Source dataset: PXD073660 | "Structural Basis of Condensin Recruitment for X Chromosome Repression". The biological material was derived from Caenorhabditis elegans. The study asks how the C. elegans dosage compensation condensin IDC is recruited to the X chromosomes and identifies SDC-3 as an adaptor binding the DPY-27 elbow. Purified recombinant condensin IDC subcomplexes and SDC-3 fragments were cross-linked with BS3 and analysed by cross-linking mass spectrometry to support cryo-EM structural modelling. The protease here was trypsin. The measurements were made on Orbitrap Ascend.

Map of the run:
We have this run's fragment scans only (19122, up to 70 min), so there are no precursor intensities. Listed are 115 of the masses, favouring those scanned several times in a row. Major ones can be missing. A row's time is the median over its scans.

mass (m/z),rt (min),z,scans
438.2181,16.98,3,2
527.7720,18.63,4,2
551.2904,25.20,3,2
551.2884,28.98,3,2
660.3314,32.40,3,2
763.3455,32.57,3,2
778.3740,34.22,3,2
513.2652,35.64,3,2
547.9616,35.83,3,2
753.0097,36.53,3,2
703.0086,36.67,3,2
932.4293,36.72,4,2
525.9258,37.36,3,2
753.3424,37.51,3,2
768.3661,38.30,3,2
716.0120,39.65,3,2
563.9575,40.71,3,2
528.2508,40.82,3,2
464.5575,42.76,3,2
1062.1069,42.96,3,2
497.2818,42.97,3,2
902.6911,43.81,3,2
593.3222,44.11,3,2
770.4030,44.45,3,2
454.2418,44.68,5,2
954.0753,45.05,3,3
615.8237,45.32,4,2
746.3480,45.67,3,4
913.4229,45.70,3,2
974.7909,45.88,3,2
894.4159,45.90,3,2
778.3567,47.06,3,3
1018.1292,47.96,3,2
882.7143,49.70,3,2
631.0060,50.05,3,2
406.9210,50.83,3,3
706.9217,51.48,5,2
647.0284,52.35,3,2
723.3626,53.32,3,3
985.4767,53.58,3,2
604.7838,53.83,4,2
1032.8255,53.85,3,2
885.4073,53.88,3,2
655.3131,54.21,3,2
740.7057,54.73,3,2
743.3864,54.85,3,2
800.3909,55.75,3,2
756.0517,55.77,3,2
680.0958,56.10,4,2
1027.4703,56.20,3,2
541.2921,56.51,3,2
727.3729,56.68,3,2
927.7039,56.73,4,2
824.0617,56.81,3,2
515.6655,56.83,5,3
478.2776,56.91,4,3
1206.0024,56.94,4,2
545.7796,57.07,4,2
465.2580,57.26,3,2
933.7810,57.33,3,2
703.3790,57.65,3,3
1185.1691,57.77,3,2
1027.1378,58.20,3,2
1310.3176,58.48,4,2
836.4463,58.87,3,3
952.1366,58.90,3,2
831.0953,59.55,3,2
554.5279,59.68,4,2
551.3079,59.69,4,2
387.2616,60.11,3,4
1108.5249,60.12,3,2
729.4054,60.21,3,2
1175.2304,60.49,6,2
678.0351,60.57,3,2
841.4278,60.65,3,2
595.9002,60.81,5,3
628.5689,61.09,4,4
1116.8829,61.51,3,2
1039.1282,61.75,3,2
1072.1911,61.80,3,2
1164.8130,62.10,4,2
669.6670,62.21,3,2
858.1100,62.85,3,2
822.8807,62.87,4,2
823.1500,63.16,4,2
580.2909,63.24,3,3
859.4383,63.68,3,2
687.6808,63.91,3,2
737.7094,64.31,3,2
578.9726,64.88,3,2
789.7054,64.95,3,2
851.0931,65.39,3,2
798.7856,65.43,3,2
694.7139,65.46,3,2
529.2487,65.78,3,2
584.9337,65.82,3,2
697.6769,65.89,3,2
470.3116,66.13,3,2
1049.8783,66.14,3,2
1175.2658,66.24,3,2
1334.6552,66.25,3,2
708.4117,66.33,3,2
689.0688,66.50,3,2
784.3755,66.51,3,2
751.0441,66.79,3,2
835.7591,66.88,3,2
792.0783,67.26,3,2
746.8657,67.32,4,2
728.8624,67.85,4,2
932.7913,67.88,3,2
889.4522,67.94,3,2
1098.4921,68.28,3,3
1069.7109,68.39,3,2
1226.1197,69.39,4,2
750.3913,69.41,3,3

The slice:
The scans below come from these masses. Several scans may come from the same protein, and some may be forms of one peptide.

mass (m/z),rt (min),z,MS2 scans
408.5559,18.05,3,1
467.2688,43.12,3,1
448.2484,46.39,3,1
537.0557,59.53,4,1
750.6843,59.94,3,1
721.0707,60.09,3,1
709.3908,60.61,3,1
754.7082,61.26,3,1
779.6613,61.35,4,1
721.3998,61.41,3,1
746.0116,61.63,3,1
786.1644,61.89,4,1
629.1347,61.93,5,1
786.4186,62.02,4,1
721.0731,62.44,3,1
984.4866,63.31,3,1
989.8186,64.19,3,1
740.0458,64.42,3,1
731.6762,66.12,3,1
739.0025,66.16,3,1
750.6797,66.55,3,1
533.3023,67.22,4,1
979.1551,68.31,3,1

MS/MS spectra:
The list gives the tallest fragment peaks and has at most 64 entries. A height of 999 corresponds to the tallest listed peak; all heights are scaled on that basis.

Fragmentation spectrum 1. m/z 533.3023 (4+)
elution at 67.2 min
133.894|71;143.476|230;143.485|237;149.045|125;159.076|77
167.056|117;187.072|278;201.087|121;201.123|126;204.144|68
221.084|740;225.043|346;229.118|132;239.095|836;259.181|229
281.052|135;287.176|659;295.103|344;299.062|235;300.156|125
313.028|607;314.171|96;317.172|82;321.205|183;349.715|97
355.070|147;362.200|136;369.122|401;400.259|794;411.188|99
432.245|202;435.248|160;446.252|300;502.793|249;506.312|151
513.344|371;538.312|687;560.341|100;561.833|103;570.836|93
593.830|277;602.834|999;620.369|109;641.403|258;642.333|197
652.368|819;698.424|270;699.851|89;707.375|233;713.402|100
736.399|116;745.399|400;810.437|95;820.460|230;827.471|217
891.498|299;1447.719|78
Peaks accounted for:
mz,ion
432.245,y4
560.341,y5 +K
707.375,y6 +M[+15.9949]
820.460,y7 +L
891.498,y8 +A
446.252,y8++
502.793,y9++ +I
538.312,y10++ +A
602.834,y11++ +E
652.368,y12++ +V
435.248,y12+++
745.399,y14++ +GE
287.176,b2 +[+26.0157]-FL
400.259,b3 +I
513.344,b4 +L
641.403,b5 +Q
698.424,b6 +G
827.471,b7 +E
506.312,y10-CH4SO++
570.836,y11-CH4SO++
593.830,y11-H2O++
620.369,y12-CH4SO++
713.402,y14-CH4SO++
736.399,y14-H2O++
810.437,b7-NH3
259.181,a2
159.076,internal GE-CO
187.072,internal GE
201.087,internal EA
201.123,internal EV-CO
229.118,internal EV
300.156,internal VEA
314.171,internal EAI
Candidate sequences:
#1 [+26.0157]-FLILQGEVEAIALM[+15.9949]KPTSK, 85%
#2 other, 15%
Source protein: Chromosome condensation protein dpy-27 (dpy-27, P48996)

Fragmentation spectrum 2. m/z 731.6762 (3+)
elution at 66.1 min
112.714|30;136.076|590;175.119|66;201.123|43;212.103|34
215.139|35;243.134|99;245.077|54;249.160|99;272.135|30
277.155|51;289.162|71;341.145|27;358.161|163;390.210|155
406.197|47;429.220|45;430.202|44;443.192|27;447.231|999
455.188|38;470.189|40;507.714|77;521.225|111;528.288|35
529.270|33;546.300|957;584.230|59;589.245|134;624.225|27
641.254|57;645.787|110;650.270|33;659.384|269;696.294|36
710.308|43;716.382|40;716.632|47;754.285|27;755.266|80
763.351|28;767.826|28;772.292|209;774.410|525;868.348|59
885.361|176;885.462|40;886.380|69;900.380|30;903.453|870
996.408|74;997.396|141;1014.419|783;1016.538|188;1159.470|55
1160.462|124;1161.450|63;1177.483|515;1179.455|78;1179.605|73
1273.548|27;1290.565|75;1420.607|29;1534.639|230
Peaks accounted for:
mz,ion
175.119,y1 +R
289.162,y2 +N
390.210,y3 +T
447.231,y4 +G
546.300,y5 +V
659.384,y6 +I
774.410,y7 +D
903.453,y8 +E
1016.538,y9 +I
1179.605,y10 +Y
212.103,b2 +NP
455.188,b4 +NE
584.230,b5 +E
641.254,b6 +G
772.292,b7 +M
1014.419,b9 +LE
1177.483,b10 +Y
1290.565,b11 +I
1534.639,b13 +ED
272.135,y2-NH3
429.220,y4-H2O
430.202,y4-NH3
528.288,y5-H2O
529.270,y5-NH3
624.225,b6-NH3
754.285,b7-H2O
755.266,b7-NH3
868.348,b8-NH3
996.408,b9-H2O
997.396,b9-NH3
1159.470,b10-H2O
1160.462,b10-NH3
1273.548,b11-NH3
215.139,internal LE-CO
243.134,internal LE
245.077,internal ED
249.160,internal YI-CO
277.155,internal YI
341.145,internal PNE
358.161,internal IED
406.197,internal LEY
470.189,internal PNEE
521.225,internal YIED
136.076,imm Y
Candidate sequences:
#1 NPNEEGMLEYIEDIVGTNR, 98%
Source protein: Chromosome condensation protein dpy-27 (dpy-27, P48996)

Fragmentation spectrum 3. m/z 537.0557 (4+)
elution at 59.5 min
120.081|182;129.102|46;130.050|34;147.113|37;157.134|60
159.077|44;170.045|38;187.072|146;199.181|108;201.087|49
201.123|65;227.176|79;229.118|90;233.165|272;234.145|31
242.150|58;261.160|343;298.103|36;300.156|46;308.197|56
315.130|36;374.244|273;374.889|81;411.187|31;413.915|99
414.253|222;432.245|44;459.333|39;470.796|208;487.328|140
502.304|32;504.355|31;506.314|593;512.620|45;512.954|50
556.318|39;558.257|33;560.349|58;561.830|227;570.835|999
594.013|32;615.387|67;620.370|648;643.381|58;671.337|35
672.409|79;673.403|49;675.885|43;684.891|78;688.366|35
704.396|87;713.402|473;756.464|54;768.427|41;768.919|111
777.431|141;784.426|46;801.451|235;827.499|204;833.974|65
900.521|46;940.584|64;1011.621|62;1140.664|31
Peaks accounted for: no assignments
Candidate sequences: unknown

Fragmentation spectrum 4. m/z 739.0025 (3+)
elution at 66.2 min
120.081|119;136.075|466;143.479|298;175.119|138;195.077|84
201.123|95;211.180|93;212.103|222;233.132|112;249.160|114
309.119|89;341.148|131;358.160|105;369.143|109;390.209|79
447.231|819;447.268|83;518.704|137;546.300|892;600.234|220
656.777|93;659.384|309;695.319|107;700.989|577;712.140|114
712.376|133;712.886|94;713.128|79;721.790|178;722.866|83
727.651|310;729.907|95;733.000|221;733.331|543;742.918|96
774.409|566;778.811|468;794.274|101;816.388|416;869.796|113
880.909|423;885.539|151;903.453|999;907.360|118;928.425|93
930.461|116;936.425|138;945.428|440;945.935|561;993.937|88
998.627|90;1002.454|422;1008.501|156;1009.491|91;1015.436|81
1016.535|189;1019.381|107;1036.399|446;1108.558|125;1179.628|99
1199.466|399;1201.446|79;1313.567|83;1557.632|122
Against scan 2, this peptide measures about 21.98 Da heavier. Shared peaks include scan 2's y1, y3, y4, y5, y6, y7, y8 and y9. Moved by the same mass: that scan's b7 to 794.274, b9 to 1036.399, b10 to 1199.466.
Peaks accounted for:
mz,ion
175.119,y1 +R
390.209,y3 +TN
447.231,y4 +G
546.300,y5 +V
659.384,y6 +I
774.409,y7 +D
903.453,y8 +E
1016.535,y9 +I
880.909,y15++
945.428,y16++ +E
1002.454,y17++ +N
700.989,y18+++ +P
212.103,b2 +NP
794.274,b7
907.360,b8 +L
1036.399,b9 +E
1199.466,b10 +Y
936.425,y16-H2O++
993.937,y17-NH3++
195.077,b2-NH3
309.119,b3-NH3
1019.381,b9-NH3
733.000,parent-H2O+++
733.331,parent-NH3+++
341.148,internal PNE
358.160,internal IED
136.075,imm Y
945.935,y16++ 13C
Candidate sequences:
#1 NPNEEGMLEYIEDIVGTNR with a sodium ion in place of a proton (+21.982 Da) (unlocalised), 90%
Source protein: Chromosome condensation protein dpy-27 (dpy-27, P48996)

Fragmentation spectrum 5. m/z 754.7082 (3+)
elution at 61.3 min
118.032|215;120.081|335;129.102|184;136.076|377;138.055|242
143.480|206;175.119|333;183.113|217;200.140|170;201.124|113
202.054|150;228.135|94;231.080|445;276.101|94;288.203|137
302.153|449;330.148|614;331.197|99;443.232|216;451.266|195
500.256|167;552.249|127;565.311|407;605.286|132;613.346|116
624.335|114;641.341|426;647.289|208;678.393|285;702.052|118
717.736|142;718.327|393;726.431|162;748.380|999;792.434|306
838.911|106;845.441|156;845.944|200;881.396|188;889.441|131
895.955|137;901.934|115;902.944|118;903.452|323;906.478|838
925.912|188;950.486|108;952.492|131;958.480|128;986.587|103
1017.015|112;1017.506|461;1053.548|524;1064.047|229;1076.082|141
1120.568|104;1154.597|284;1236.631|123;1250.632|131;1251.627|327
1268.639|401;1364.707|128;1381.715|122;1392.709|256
Peaks accounted for:
mz,ion
175.119,y1 +R
288.203,y2 +L
451.266,y3 +Y
565.311,y4 +N
678.393,y5 +L
792.434,y6 +N
906.478,y7 +N
1053.548,y8 +F
1154.597,y9 +T
1268.639,y10 +N
1381.715,y11 +L
231.080,b2 +[+27.9949]-AM
330.148,b3 +V
443.232,b4 +I
500.256,b5 +G
647.289,b6 +M[+15.9949]
718.327,b7 +A
881.396,b8 +Y
1250.632,y10-H2O
1364.707,y11-NH3
901.934,y15-NH3++
958.480,y16-NH3++
302.153,a3
200.140,internal LN-CO
228.135,internal LN
276.101,internal GM[+15.9949]A
120.081,imm F
136.076,imm Y
Candidate sequences:
#1 [+27.9949]-AMVIGM[+15.9949]AYLNTFNNLNYLR, 85%
#2 other, 15%
Source protein: Chromosome condensation protein dpy-27 (dpy-27, P48996)

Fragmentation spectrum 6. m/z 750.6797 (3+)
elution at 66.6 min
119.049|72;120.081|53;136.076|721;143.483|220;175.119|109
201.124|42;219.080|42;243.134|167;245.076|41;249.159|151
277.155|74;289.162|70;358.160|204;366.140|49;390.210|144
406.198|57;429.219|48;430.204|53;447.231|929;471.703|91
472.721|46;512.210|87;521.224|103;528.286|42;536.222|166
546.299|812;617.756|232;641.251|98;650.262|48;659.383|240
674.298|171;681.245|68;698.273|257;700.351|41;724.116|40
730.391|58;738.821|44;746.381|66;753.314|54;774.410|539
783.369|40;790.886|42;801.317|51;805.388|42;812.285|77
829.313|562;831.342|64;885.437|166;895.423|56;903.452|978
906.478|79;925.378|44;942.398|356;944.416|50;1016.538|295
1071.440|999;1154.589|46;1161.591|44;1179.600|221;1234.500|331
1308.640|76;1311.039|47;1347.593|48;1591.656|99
Peaks accounted for:
mz,ion
175.119,y1 +R
289.162,y2 +N
390.210,y3 +T
447.231,y4 +G
546.299,y5 +V
659.383,y6 +I
774.410,y7 +D
903.452,y8 +E
1016.538,y9 +I
1179.600,y10 +Y
1308.640,y11 +E
512.210,b4
641.251,b5 +E
698.273,b6 +G
829.313,b7 +M
942.398,b8 +L
1071.440,b9 +E
1234.500,b10 +Y
1347.593,b11 +I
1591.656,b13 +ED
429.219,y4-H2O
430.204,y4-NH3
528.286,y5-H2O
885.437,y8-H2O
1161.591,y10-H2O
681.245,b6-NH3
812.285,b7-NH3
925.378,b8-NH3
801.317,a7
243.134,internal LE
245.076,internal ED
249.159,internal YI-CO
277.155,internal YI
358.160,internal IED
406.198,internal LEY
521.224,internal YIED
136.076,imm Y
Candidate sequences:
#1 NPNE[+57.0215]EGMLEYIEDIVGTNR, 25%
#2 [+57.0215]-NPNEEGMLEYIEDIVGTNR, 10%
#3 other, 65%
Source protein: Chromosome condensation protein dpy-27 (dpy-27, P48996), if the peptide is right

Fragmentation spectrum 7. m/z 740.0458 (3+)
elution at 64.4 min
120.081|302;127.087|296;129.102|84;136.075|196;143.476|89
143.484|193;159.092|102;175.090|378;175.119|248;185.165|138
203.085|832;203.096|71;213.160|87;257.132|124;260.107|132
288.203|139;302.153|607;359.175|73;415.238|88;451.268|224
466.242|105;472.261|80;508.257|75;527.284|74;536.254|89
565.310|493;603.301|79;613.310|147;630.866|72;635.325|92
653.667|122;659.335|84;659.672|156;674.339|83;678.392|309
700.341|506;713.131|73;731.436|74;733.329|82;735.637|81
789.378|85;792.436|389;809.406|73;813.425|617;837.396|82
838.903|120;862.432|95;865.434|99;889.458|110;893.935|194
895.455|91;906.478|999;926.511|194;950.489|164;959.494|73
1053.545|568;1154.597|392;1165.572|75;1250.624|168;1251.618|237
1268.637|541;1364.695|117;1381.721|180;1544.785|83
Compared with scan 5, this peptide measures about 43.99 Da lighter. Recurring here: scan 5's y4, y5, y6, y7, y8, y9, y10 and y11. Moved by the same mass: that scan's b6 to 603.301, b7 to 674.339, b8 to 837.396.
Peaks accounted for:
mz,ion
175.119,y1 +R
288.203,y2 +L
451.268,y3 +Y
565.310,y4 +N
678.392,y5 +L
792.436,y6 +N
906.478,y7 +N
1053.545,y8 +F
1154.597,y9 +T
1268.637,y10 +N
1381.721,y11 +L
1544.785,y12 +Y
203.085,b2 +AM
302.153,b3 +V
415.238,b4 +I
472.261,b5 +G
603.301,b6 +M
674.339,b7 +A
837.396,b8 +Y
950.489,b9 +L
1165.572,b11 +NT
889.458,y7-NH3
1250.624,y10-H2O
1251.618,y10-NH3
1364.695,y11-NH3
893.935,y15-NH3++
175.090,a2
809.406,a8
185.165,internal VI-CO
213.160,internal VI
260.107,internal GMA
120.081,imm F
136.075,imm Y
Candidate sequences:
#1 AMVIGMAYLNTFNNLNYLR, 99%
Source protein: Chromosome condensation protein dpy-27 (dpy-27, P48996)

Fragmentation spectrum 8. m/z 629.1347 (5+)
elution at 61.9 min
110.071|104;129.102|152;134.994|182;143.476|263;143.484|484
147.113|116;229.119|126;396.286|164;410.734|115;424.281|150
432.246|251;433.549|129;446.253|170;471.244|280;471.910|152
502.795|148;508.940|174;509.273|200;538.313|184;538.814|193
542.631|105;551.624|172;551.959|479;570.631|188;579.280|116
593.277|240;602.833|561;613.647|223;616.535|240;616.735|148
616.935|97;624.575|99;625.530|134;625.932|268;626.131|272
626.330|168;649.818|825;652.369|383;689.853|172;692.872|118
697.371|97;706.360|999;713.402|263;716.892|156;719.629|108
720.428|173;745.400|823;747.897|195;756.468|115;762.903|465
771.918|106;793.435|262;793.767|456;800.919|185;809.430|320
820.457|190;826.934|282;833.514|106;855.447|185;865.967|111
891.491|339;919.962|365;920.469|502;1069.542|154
Peaks accounted for:
mz,ion
147.113,y1 +K
432.246,y4 +PTS
820.457,y7 +LM[+15.9949]K
410.734,y7++
891.491,y8 +A
446.253,y8++
502.795,y9++ +I
538.313,y10++ +A
602.833,y11++ +E
652.369,y12++ +V
716.892,y13++ +E
745.400,y14++ +G
809.430,y15++ +Q
865.967,y16++ +L
593.277,b10++
649.818,b11++ +L
433.549,b11+++
706.360,b12++ +I
471.244,b12+++
762.903,b13++ +L
508.940,b13+++
826.934,b14++ +Q
551.624,b14+++
855.447,b15++ +G
570.631,b15+++
919.962,b16++ +E
613.647,b16+++
1069.542,b19++ +VEA
129.102,y1-H2O
713.402,y14-CH4SO++
800.919,y15-NH3++
625.530,parent-H2O^5
229.119,internal ID
110.071,imm H
509.273,b13+++ 13C
538.814,y10++ 13C
920.469,b16++ 13C
Candidate sequences:
#1 [+42.0106]-AGIDMTHNRFLILQGEVEAIALM[+15.9949]KPTSK, 40%
#2 other, 60%
Source protein: Chromosome condensation protein dpy-27 (dpy-27, P48996), if the peptide is right

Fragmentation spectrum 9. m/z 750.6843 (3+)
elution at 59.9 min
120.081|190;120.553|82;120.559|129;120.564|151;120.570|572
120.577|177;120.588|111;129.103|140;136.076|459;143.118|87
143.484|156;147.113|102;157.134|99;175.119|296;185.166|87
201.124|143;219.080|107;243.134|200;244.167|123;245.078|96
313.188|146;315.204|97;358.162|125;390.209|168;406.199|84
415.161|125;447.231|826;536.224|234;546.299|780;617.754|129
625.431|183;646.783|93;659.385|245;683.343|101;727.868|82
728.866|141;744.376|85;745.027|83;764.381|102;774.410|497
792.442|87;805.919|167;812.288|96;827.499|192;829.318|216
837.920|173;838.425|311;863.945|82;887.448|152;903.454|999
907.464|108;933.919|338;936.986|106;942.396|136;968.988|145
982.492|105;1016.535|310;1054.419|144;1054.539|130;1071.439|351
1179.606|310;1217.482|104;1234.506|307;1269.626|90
Peaks accounted for:
mz,ion
175.119,y1 +R
390.209,y3 +TN
447.231,y4 +G
546.299,y5 +V
659.385,y6 +I
774.410,y7 +D
903.454,y8 +E
1016.535,y9 +I
1179.606,y10 +Y
829.318,b7
942.396,b8 +L
1071.439,b9 +E
1234.506,b10 +Y
812.288,b7-NH3
1054.419,b9-NH3
1217.482,b10-NH3
243.134,internal LE
245.078,internal ED
358.162,internal IED
406.199,internal LEY
136.076,imm Y
Candidate sequences:
#1 NPNE[+57.0215]EGMLEYIEDIVGTNR, 20%
#2 NPNEE[+57.0215]GMLEYIEDIVGTNR, 20%
#3 NPNEEGM[+57.0215]LEYIEDIVGTNR, 20%
#4 other, 40%
Source protein: Chromosome condensation protein dpy-27 (dpy-27, P48996), if the peptide is right

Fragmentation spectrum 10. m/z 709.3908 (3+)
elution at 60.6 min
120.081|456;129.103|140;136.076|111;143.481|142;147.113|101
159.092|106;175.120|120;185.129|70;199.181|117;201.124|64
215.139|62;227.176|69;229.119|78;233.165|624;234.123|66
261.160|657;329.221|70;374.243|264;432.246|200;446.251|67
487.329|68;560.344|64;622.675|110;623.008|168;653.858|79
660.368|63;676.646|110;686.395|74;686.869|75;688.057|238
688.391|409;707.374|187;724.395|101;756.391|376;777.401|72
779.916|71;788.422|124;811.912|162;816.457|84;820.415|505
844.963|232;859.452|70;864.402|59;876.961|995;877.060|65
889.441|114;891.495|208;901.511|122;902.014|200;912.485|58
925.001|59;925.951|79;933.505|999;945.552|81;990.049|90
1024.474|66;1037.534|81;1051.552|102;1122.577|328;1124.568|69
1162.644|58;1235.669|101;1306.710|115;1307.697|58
Relative to scan 1, this peptide measures about 4.03 Da lighter. Recurring here: scan 1's y4, y5, y6, y8 and y8++.
Peaks accounted for:
mz,ion
147.113,y1 +K
432.246,y4 +PTS
560.344,y5 +K
707.374,y6 +M[+15.9949]
891.495,y8 +AL
446.251,y8++
756.391,y14++
820.415,y15++ +Q
876.961,y16++ +L
933.505,y17++ +I
622.675,y17+++
990.049,y18++ +L
660.368,y18+++
261.160,b2 +FL
374.243,b3 +I
487.329,b4 +L
1051.552,b9
1122.577,b10 +A
1235.669,b11 +I
1306.710,b12 +A
129.103,y1-H2O
159.092,y3-H2O++
724.395,y14-CH4SO++
788.422,y15-CH4SO++
811.912,y15-NH3++
844.963,y16-CH4SO++
901.511,y17-CH4SO++
925.001,y17-NH3++
233.165,a2
688.057,parent-CH4SO+++
185.129,internal AI
199.181,internal LI-CO
201.124,internal VE-CO
227.176,internal LI
229.119,internal VE
120.081,imm F
623.008,y17+++ 13C
688.391,parent-CH4SO+++ 13C
902.014,y17-CH4SO++ 13C
Candidate sequences:
#1 FLILQGEVEAIALM[+15.9949]KPTSK with a sodium ion in place of a proton (+21.982 Da); the site is not settled, 90%
Source protein: Chromosome condensation protein dpy-27 (dpy-27, P48996)

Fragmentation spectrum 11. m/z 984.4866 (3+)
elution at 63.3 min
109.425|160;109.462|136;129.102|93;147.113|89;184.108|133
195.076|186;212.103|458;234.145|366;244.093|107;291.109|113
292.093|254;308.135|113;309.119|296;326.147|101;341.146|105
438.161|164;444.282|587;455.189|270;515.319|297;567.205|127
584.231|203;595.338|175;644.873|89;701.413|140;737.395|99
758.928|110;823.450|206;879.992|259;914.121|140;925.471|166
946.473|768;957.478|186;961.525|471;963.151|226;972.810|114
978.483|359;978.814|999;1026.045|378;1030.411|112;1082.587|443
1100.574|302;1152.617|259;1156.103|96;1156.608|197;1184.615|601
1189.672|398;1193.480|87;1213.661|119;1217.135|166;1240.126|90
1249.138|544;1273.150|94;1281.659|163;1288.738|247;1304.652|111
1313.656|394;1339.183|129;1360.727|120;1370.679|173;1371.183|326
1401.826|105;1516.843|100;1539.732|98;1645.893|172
Relative to scan 2, this peptide measures about 758.43 Da heavier. The peaks in common include that scan's b2, b4 and b5.
Peaks accounted for:
mz,ion
147.113,y1 +K
234.145,y2 +S
444.282,y4 +PI
515.319,y5 +A
1189.672,y11
595.338,y11++
1288.738,y12 +V
644.873,y12++
1401.826,y13 +I
701.413,y13++
1516.843,y14 +D
758.928,y14++
1645.893,y15 +E
823.450,y15++
879.992,y16++ +I
961.525,y17++ +Y
1026.045,y18++ +E
1082.587,y19++ +L
1156.103,y20++ +M[+15.9949]
1184.615,y21++ +G
1249.138,y22++ +E
1313.656,y23++ +E
1370.679,y24++ +N
914.121,y24+++
946.473,y25+++ +P
212.103,b2 +NP
326.147,b3 +N
455.189,b4 +E
584.231,b5 +E
1030.411,b9
1193.480,b10 +Y
129.102,y1-H2O
1152.617,y21-CH4SO++
1217.135,y22-CH4SO++
1240.126,y22-H2O++
1281.659,y23-CH4SO++
1304.652,y23-H2O++
195.076,b2-NH3
308.135,b3-H2O
309.119,b3-NH3
438.161,b4-NH3
567.205,b5-NH3
184.108,a2
963.151,parent-CH4SO+++
978.483,parent-H2O+++
978.814,parent-NH3+++
244.093,internal NE
341.146,internal PNE
1156.608,y20++ 13C
1371.183,y24++ 13C
Candidate sequences:
#1 NPNEEGM[+15.9949]LEYIEDIVGTNRFVAPISK, 99%
Source protein: Chromosome condensation protein dpy-27 (dpy-27, P48996)

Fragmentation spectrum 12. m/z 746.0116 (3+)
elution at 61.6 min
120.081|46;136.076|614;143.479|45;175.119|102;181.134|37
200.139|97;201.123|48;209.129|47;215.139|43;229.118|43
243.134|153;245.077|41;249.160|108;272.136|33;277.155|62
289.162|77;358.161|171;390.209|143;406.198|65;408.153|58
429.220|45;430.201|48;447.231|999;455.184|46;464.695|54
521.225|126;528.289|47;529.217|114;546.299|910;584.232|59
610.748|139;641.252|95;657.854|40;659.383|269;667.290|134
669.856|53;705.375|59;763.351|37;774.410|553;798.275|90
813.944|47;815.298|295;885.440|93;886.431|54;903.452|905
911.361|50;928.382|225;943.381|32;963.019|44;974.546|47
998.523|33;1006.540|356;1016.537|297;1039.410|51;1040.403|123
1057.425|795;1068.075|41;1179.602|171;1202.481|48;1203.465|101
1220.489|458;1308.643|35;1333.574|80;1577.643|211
Peaks accounted for: no assignments
Candidate sequences: no reliable match

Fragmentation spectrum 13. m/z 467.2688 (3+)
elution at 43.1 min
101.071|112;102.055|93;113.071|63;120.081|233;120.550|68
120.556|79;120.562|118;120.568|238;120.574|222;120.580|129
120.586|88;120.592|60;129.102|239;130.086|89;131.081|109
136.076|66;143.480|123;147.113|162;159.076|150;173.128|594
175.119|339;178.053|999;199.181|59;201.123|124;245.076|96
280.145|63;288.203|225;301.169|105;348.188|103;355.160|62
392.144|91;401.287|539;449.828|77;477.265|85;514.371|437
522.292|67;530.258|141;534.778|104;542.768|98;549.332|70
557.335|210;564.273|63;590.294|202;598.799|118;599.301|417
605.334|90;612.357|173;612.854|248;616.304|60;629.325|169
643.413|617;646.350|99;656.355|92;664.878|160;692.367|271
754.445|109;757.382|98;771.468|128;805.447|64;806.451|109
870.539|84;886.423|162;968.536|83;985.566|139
Peaks accounted for:
mz,ion
175.119,y1 +R
288.203,y2 +L
401.287,y3 +L
514.371,y4 +L
643.413,y5 +E
771.468,y6 +Q
870.539,y7 +V
985.566,y8 +D
557.335,y9++ +K
664.878,y11++ +SQ
159.076,b2 +AS
530.258,b5 +QKD
629.325,b6 +V
757.382,b7 +Q
886.423,b8 +E
754.445,y6-NH3
968.536,y8-NH3
612.357,y10-H2O++
612.854,y10-NH3++
131.081,a2
101.071,imm Q
102.055,imm E
Candidate sequences:
#1 ASQKDVQELLLR, 99%
Source protein: Chromosome condensation protein dpy-27 (dpy-27, P48996)

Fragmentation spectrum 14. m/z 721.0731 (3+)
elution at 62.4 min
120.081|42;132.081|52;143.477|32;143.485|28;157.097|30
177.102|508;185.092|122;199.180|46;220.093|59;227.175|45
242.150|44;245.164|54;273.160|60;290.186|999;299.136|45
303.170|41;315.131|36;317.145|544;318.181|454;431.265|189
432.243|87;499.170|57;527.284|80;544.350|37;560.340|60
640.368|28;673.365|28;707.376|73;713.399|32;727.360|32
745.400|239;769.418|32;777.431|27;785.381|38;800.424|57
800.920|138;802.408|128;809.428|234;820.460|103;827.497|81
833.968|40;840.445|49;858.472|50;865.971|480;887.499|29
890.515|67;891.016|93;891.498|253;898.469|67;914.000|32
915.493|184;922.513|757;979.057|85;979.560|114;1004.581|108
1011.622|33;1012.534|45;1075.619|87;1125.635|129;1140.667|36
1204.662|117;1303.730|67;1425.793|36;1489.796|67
Against scan 1, this peptide measures about 31.02 Da heavier. The peaks in common include scan 1's y4, y5, y6, y7, y8 and y14++. Shifted by that mass: that scan's b3 to 431.265, b4 to 544.350, b7 to 858.472.
Peaks accounted for:
mz,ion
432.243,y4
560.340,y5 +K
707.376,y6 +M[+15.9949]
820.460,y7 +L
891.498,y8 +A
1004.581,y9 +I
1075.619,y10 +A
1204.662,y11 +E
1303.730,y12 +V
1489.796,y14 +GE
745.400,y14++
809.428,y15++ +Q
865.971,y16++ +L
922.513,y17++ +I
979.057,y18++ +L
318.181,b2 +[+57.0215]-FL
431.265,b3 +I
544.350,b4 +L
858.472,b7 +QGE
914.000,b16++
827.497,y8-CH4SO
1011.622,y10-CH4SO
1140.667,y11-CH4SO
1425.793,y14-CH4SO
713.399,y14-CH4SO++
777.431,y15-CH4SO++
800.424,y15-H2O++
800.920,y15-NH3++
833.968,y16-CH4SO++
890.515,y17-CH4SO++
177.102,a1
290.186,a2
199.180,internal LI-CO
227.175,internal LI
242.150,internal LQ
315.131,internal QGE
120.081,imm F
891.016,y17-CH4SO++ 13C
979.560,y18++ 13C
Candidate sequences:
#1 [+57.0215]-FLILQGEVEAIALM[+15.9949]KPTSK, 85%
#2 other, 15%
Source protein: Chromosome condensation protein dpy-27 (dpy-27, P48996)

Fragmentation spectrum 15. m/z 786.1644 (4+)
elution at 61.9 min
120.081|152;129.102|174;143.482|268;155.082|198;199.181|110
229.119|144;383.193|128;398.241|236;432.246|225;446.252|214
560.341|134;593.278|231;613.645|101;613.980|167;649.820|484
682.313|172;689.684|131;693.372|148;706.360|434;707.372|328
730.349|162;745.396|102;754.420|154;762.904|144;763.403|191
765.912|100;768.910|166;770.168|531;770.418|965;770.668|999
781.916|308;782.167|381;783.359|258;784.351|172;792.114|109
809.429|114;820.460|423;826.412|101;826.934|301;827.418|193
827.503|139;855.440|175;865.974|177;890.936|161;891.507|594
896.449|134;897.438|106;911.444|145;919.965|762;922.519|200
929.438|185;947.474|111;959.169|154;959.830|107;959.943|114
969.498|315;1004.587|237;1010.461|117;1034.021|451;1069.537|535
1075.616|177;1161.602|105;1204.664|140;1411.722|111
Peaks accounted for: no assignments
Candidate sequences: no peptide assigned

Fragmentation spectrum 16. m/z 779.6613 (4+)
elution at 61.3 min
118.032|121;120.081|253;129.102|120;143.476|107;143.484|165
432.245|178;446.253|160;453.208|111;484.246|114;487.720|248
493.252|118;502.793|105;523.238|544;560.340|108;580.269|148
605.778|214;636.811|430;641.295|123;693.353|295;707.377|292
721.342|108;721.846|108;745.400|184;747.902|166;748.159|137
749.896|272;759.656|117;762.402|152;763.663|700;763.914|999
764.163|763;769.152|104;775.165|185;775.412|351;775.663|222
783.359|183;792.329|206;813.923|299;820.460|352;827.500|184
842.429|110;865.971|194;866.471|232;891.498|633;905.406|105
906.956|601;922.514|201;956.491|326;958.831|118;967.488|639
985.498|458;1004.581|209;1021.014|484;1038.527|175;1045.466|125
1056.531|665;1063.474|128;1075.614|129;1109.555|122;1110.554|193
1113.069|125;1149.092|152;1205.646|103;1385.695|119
Relative to scan 14, the neutral mass is about 954.42 Da heavier. Recurring here: that scan's y6, y7, y8, y9, y10, y14++, y16++ and y17++. Shifted by that mass: scan 14's b3 to 1385.695 (b12 here).
Peaks accounted for:
mz,ion
432.245,y4
560.340,y5 +K
707.377,y6 +M[+15.9949]
820.460,y7 +L
891.498,y8 +A
446.253,y8++
1004.581,y9 +I
502.793,y9++
1075.614,y10 +A
745.400,y14++
865.971,y16++ +LQ
922.514,y17++ +I
958.831,y25+++
580.269,b10++
636.811,b11++ +L
1385.695,b12 +I
693.353,b12++
749.896,b13++ +L
813.923,b14++ +Q
842.429,b15++ +G
906.956,b16++ +E
956.491,b17++ +V
1021.014,b18++ +E
1056.531,b19++ +A
1113.069,b20++ +I
129.102,y1-H2O
827.500,y8-CH4SO
763.663,parent-CH4SO++++
775.165,parent-H2O++++
775.412,parent-NH3++++
120.081,imm F
763.914,parent-CH4SO++++ 13C
764.163,parent-CH4SO++++ 13C2
775.663,parent-NH3++++ 13C
866.471,y16++ 13C
Candidate sequences:
#1 AGIDM[+15.9949]THNRFLILQGEVEAIALM[+15.9949]KPTSK, 99%
Source protein: Chromosome condensation protein dpy-27 (dpy-27, P48996)

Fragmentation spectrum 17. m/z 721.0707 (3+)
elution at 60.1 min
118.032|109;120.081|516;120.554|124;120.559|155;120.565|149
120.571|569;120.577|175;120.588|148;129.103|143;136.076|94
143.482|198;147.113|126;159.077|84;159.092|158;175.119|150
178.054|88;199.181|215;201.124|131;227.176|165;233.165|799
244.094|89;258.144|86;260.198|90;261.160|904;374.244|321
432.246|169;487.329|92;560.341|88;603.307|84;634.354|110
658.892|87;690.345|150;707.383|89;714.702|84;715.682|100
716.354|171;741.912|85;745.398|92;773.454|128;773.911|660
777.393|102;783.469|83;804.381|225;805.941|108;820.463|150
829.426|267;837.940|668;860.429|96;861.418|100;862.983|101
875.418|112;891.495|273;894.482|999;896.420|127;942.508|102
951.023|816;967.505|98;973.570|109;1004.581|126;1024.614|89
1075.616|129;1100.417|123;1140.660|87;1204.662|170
Same precursor as scan 14, but 2 min earlier. A modification may sit on another residue here, which would move the fragments between the two sites. Shared peaks include that scan's y4, y5, y6, y7, y8, y9, y10 and y11.
Peaks accounted for:
mz,ion
147.113,y1 +K
432.246,y4 +PTS
560.341,y5 +K
707.383,y6 +M[+15.9949]
820.463,y7 +L
891.495,y8 +A
1004.581,y9 +I
1075.616,y10 +A
1204.662,y11 +E
745.398,y13++ +E[+57.0215]V
773.911,y14++ +G
837.940,y15++ +Q
894.482,y16++ +L
951.023,y17++ +I
634.354,y17+++
261.160,b2 +FL
374.244,b3 +I
487.329,b4 +L
129.103,y1-H2O
159.092,y3-H2O++
690.345,y6-NH3
1140.660,y11-CH4SO
741.912,y14-CH4SO++
805.941,y15-CH4SO++
829.426,y15-NH3++
942.508,y17-NH3++
233.165,a2
199.181,internal LI-CO
227.176,internal LI
244.094,internal GE[+57.0215]
120.081,imm F
Candidate sequences:
#1 FLILQGE[+57.0215]VEAIALM[+15.9949]KPTSK, 70%
#2 other, 30%
Source protein: Chromosome condensation protein dpy-27 (dpy-27, P48996), if the peptide is right

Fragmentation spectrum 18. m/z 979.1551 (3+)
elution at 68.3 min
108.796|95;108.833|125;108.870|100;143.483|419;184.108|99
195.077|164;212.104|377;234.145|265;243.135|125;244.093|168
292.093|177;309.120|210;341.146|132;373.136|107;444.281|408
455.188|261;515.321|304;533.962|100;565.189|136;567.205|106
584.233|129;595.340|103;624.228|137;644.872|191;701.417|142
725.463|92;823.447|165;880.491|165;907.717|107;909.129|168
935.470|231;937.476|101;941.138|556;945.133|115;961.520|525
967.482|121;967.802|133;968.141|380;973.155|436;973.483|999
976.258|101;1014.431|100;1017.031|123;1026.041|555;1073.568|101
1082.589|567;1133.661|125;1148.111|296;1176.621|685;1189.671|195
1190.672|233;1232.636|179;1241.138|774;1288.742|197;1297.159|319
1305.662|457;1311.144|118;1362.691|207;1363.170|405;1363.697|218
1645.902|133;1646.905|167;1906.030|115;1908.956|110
Against scan 11, the neutral mass is about 15.99 Da lighter. Recurring here: scan 11's y12, y12++, y13++, y15, y15++, y17++, y18++ and y19++. Shifted by that mass, divided by the ion's charge: scan 11's b9 to 1014.431, y20++ to 1148.111, y21++ to 1176.621, y22++ to 1241.138, y23++ to 1305.662.
Peaks accounted for:
mz,ion
234.145,y2 +SK
444.281,y4 +PI
515.321,y5 +A
1189.671,y11
595.340,y11++
1288.742,y12 +V
644.872,y12++
701.417,y13++ +I
1645.902,y15 +ED
823.447,y15++
961.520,y17++ +YI
1026.041,y18++ +E
1082.589,y19++ +L
1148.111,y20++ +M
1176.621,y21++ +G
1241.138,y22++ +E
1305.662,y23++ +E
1362.691,y24++ +N
941.138,y25+++ +P
212.104,b2 +NP
455.188,b4 +NE
584.233,b5 +E
1014.431,b9
1232.636,y22-NH3++
1297.159,y23-NH3++
195.077,b2-NH3
309.120,b3-NH3
567.205,b5-NH3
624.228,b6-NH3
184.108,a2
973.155,parent-H2O+++
973.483,parent-NH3+++
243.135,internal LE
244.093,internal NE
341.146,internal PNE
373.136,internal NEE
1190.672,y11 13C
1646.905,y15 13C
Candidate sequences:
#1 NPNEEGMLEYIEDIVGTNRFVAPISK, 99%
Source protein: Chromosome condensation protein dpy-27 (dpy-27, P48996)

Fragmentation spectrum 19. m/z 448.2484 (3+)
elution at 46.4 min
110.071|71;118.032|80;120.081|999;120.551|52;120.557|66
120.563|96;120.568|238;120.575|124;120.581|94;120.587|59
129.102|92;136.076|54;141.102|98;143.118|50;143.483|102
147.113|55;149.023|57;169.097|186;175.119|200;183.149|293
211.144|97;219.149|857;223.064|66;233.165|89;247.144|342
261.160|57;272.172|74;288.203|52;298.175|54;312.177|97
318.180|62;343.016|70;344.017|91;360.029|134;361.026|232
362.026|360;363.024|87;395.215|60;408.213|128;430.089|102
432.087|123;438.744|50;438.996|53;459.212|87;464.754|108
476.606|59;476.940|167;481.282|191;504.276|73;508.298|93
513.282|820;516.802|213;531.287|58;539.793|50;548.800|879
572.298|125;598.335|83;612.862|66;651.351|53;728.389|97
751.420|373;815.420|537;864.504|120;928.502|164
Peaks accounted for:
mz,ion
175.119,y1 +R
312.177,y2 +H
459.212,y3 +M[+15.9949]
572.298,y4 +L
728.389,y5 +K[+27.9949]
815.420,y6 +S
408.213,y6++
928.502,y7 +I
464.754,y7++
513.282,y8++ +P
548.800,y9++ +A
598.335,y10++ +V
247.144,b2 +FV
318.180,b3 +A
395.215,y3-CH4SO
508.298,y4-CH4SO
751.420,y6-CH4SO
864.504,y7-CH4SO
481.282,y8-CH4SO++
504.276,y8-H2O++
516.802,y9-CH4SO++
539.793,y9-H2O++
219.149,a2
141.102,internal AP-CO
169.097,internal AP
183.149,internal PI-CO
211.144,internal PI
298.175,internal PIS
110.071,imm H
120.081,imm F
Candidate sequences:
#1 FVAPISK[+27.9949]LM[+15.9949]HR, 85%
#2 FVAPIS[+27.9949]KLM[+15.9949]HR, 5%
Source protein: Chromosome condensation protein dpy-27 (dpy-27, P48996)

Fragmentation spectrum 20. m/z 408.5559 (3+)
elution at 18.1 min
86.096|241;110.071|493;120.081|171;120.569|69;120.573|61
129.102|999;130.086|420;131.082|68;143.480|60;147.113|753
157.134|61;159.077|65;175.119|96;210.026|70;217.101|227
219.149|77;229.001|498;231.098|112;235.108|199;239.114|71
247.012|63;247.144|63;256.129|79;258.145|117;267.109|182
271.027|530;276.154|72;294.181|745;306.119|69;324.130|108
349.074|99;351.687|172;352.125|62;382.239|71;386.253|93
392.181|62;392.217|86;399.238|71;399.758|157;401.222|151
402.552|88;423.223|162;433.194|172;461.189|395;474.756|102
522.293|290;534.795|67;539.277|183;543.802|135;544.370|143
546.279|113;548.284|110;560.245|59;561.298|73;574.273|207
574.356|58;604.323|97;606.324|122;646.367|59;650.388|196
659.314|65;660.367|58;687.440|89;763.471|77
Peaks accounted for:
mz,ion
147.113,y1 +K
276.154,y2 +E
423.223,y3 +F
522.293,y4 +V
650.388,y5 +K
763.471,y6 +L
382.239,y6++
543.802,y9++ +EGH
267.109,b2 +HE
324.130,b3 +G
461.189,b4 +H
231.098,b4++
574.273,b5 +L
351.687,b6++ +K
401.222,b7++ +V
474.756,b8++ +F
539.277,b9++ +E
129.102,y1-H2O
130.086,y1-NH3
258.145,y2-H2O
534.795,y9-H2O++
306.119,b3-H2O
392.217,b7-H2O++
239.114,a2
433.194,a4
546.279,a5
402.552,parent-H2O+++
219.149,internal VF-CO
247.144,internal VF
86.096,imm L/I
110.071,imm H
120.081,imm F
Candidate sequences:
#1 HEGHLKVFEK, 99%
Source protein: Chromosome condensation protein dpy-27 (dpy-27, P48996)

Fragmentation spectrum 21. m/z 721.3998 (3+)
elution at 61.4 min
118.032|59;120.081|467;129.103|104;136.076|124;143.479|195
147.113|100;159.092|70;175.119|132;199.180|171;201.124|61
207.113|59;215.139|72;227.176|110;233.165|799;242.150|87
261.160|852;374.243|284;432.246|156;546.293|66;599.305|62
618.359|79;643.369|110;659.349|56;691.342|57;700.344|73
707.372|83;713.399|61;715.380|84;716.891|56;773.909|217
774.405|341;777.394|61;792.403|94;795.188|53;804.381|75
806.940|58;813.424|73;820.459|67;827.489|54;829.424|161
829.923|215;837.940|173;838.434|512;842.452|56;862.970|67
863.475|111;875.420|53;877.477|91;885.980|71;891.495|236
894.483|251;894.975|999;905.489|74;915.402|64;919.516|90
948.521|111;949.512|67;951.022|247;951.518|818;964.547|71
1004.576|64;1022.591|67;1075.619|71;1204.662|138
Peaks accounted for: no assignments
Candidate sequences: not identified

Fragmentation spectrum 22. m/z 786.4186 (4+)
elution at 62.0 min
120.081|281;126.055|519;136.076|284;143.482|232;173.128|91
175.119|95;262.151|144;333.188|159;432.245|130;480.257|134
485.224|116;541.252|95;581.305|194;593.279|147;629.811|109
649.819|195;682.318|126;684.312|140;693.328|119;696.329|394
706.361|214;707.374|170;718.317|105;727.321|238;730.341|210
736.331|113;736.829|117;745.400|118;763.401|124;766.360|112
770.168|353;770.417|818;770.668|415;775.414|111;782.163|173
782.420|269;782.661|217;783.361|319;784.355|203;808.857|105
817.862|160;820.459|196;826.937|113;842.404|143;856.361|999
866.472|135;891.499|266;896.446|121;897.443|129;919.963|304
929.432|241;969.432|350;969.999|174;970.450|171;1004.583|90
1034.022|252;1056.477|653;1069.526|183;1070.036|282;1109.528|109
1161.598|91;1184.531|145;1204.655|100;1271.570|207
Peaks accounted for: no assignments
Candidate sequences: unassigned

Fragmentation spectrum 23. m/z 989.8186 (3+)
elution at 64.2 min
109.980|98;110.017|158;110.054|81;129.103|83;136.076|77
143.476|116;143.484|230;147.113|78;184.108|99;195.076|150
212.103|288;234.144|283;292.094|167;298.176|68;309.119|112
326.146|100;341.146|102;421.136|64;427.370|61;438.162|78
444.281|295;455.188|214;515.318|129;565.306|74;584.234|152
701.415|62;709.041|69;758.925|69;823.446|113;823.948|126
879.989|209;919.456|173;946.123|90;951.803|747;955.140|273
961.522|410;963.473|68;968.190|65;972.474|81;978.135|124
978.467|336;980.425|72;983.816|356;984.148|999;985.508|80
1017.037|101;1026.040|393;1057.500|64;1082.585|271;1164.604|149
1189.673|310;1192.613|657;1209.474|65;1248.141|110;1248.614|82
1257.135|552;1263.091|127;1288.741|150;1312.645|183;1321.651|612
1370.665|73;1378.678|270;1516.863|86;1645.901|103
Against scan 18, the neutral mass is about 31.99 Da heavier. Shared peaks include that scan's y11, y12, y13++, y15, y15++, y17++, y18++ and y19++. Moved by the same mass, divided by the ion's charge: that scan's y21++ to 1192.613, y22++ to 1257.135, y23++ to 1321.651, y24++ to 1378.678, y25+++ to 951.803.
Peaks accounted for:
mz,ion
147.113,y1 +K
234.144,y2 +S
444.281,y4 +PI
515.318,y5 +A
1189.673,y11
1288.741,y12 +V
701.415,y13++ +I
1516.863,y14 +D
758.925,y14++
1645.901,y15 +E
823.446,y15++
879.989,y16++ +I
961.522,y17++ +Y
1026.040,y18++ +E
1082.585,y19++ +L
1192.613,y21++ +GM[+31.9898]
1257.135,y22++ +E
1321.651,y23++ +E
1378.678,y24++ +N
919.456,y24+++
951.803,y25+++ +P
212.103,b2 +NP
326.146,b3 +N
455.188,b4 +E
584.234,b5 +E
1209.474,b10
129.103,y1-H2O
1017.037,y18-H2O++
1248.141,y22-H2O++
1248.614,y22-NH3++
1312.645,y23-H2O++
195.076,b2-NH3
309.119,b3-NH3
438.162,b4-NH3
184.108,a2
983.816,parent-H2O+++
984.148,parent-NH3+++
298.176,internal PIS
341.146,internal PNE
136.076,imm Y
823.948,y15++ 13C
Candidate sequences:
#1 NPNEEGM[+31.9898]LEYIEDIVGTNRFVAPISK, 85%
#2 other, 15%
Source protein: Chromosome condensation protein dpy-27 (dpy-27, P48996)

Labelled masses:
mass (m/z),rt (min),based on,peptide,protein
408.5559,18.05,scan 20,HEGHLKVFEK,dpy-27
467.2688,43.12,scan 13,ASQKDVQELLLR,dpy-27
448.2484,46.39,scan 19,FVAPISK[+27.9949]LM[+15.9949]HR (site uncertain),dpy-27
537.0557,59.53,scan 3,no label,-
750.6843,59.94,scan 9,NPNE[+57.0215]EGMLEYIEDIVGTNR (only a guess),"dpy-27, if the peptide is right"
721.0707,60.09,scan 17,FLILQGE[+57.0215]VEAIALM[+15.9949]KPTSK (uncertain),"dpy-27, if the peptide is right"
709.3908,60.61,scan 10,FLILQGEVEAIALM[+15.9949]KPTSK with a sodium ion in place of a proton (+21.982 Da); the site is not settled,dpy-27
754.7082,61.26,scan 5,[+27.9949]-AMVIGM[+15.9949]AYLNTFNNLNYLR,dpy-27
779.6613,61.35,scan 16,AGIDM[+15.9949]THNRFLILQGEVEAIALM[+15.9949]KPTSK,dpy-27
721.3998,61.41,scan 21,no label,-
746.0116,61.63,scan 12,no label,-
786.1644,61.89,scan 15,no label,-
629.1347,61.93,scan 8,[+42.0106]-AGIDMTHNRFLILQGEVEAIALM[+15.9949]KPTSK (only a guess),"dpy-27, if the peptide is right"
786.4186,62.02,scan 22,no label,-
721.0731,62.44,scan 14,[+57.0215]-FLILQGEVEAIALM[+15.9949]KPTSK,dpy-27
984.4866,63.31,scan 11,NPNEEGM[+15.9949]LEYIEDIVGTNRFVAPISK,dpy-27
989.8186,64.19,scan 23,NPNEEGM[+31.9898]LEYIEDIVGTNRFVAPISK,dpy-27
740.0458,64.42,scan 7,AMVIGMAYLNTFNNLNYLR,dpy-27
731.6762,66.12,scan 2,NPNEEGMLEYIEDIVGTNR,dpy-27
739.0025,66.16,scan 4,NPNEEGMLEYIEDIVGTNR with a sodium ion in place of a proton (+21.982 Da) (unlocalised),dpy-27
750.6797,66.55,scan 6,NPNE[+57.0215]EGMLEYIEDIVGTNR (only a guess),"dpy-27, if the peptide is right"
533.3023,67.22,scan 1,[+26.0157]-FLILQGEVEAIALM[+15.9949]KPTSK,dpy-27
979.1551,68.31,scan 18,NPNEEGMLEYIEDIVGTNRFVAPISK,dpy-27

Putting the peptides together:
- Scans 1, 2, 4, 5, 7, 10, 11, 13, 14, 16, 18, 19, 20 and 23: 8 peptides of Chromosome condensation protein dpy-27 (dpy-27, P48996). These scans cover residues 213-282 and 300-328 of its 1469 residues. Scans 6, 8, 9 and 17 may belong here too.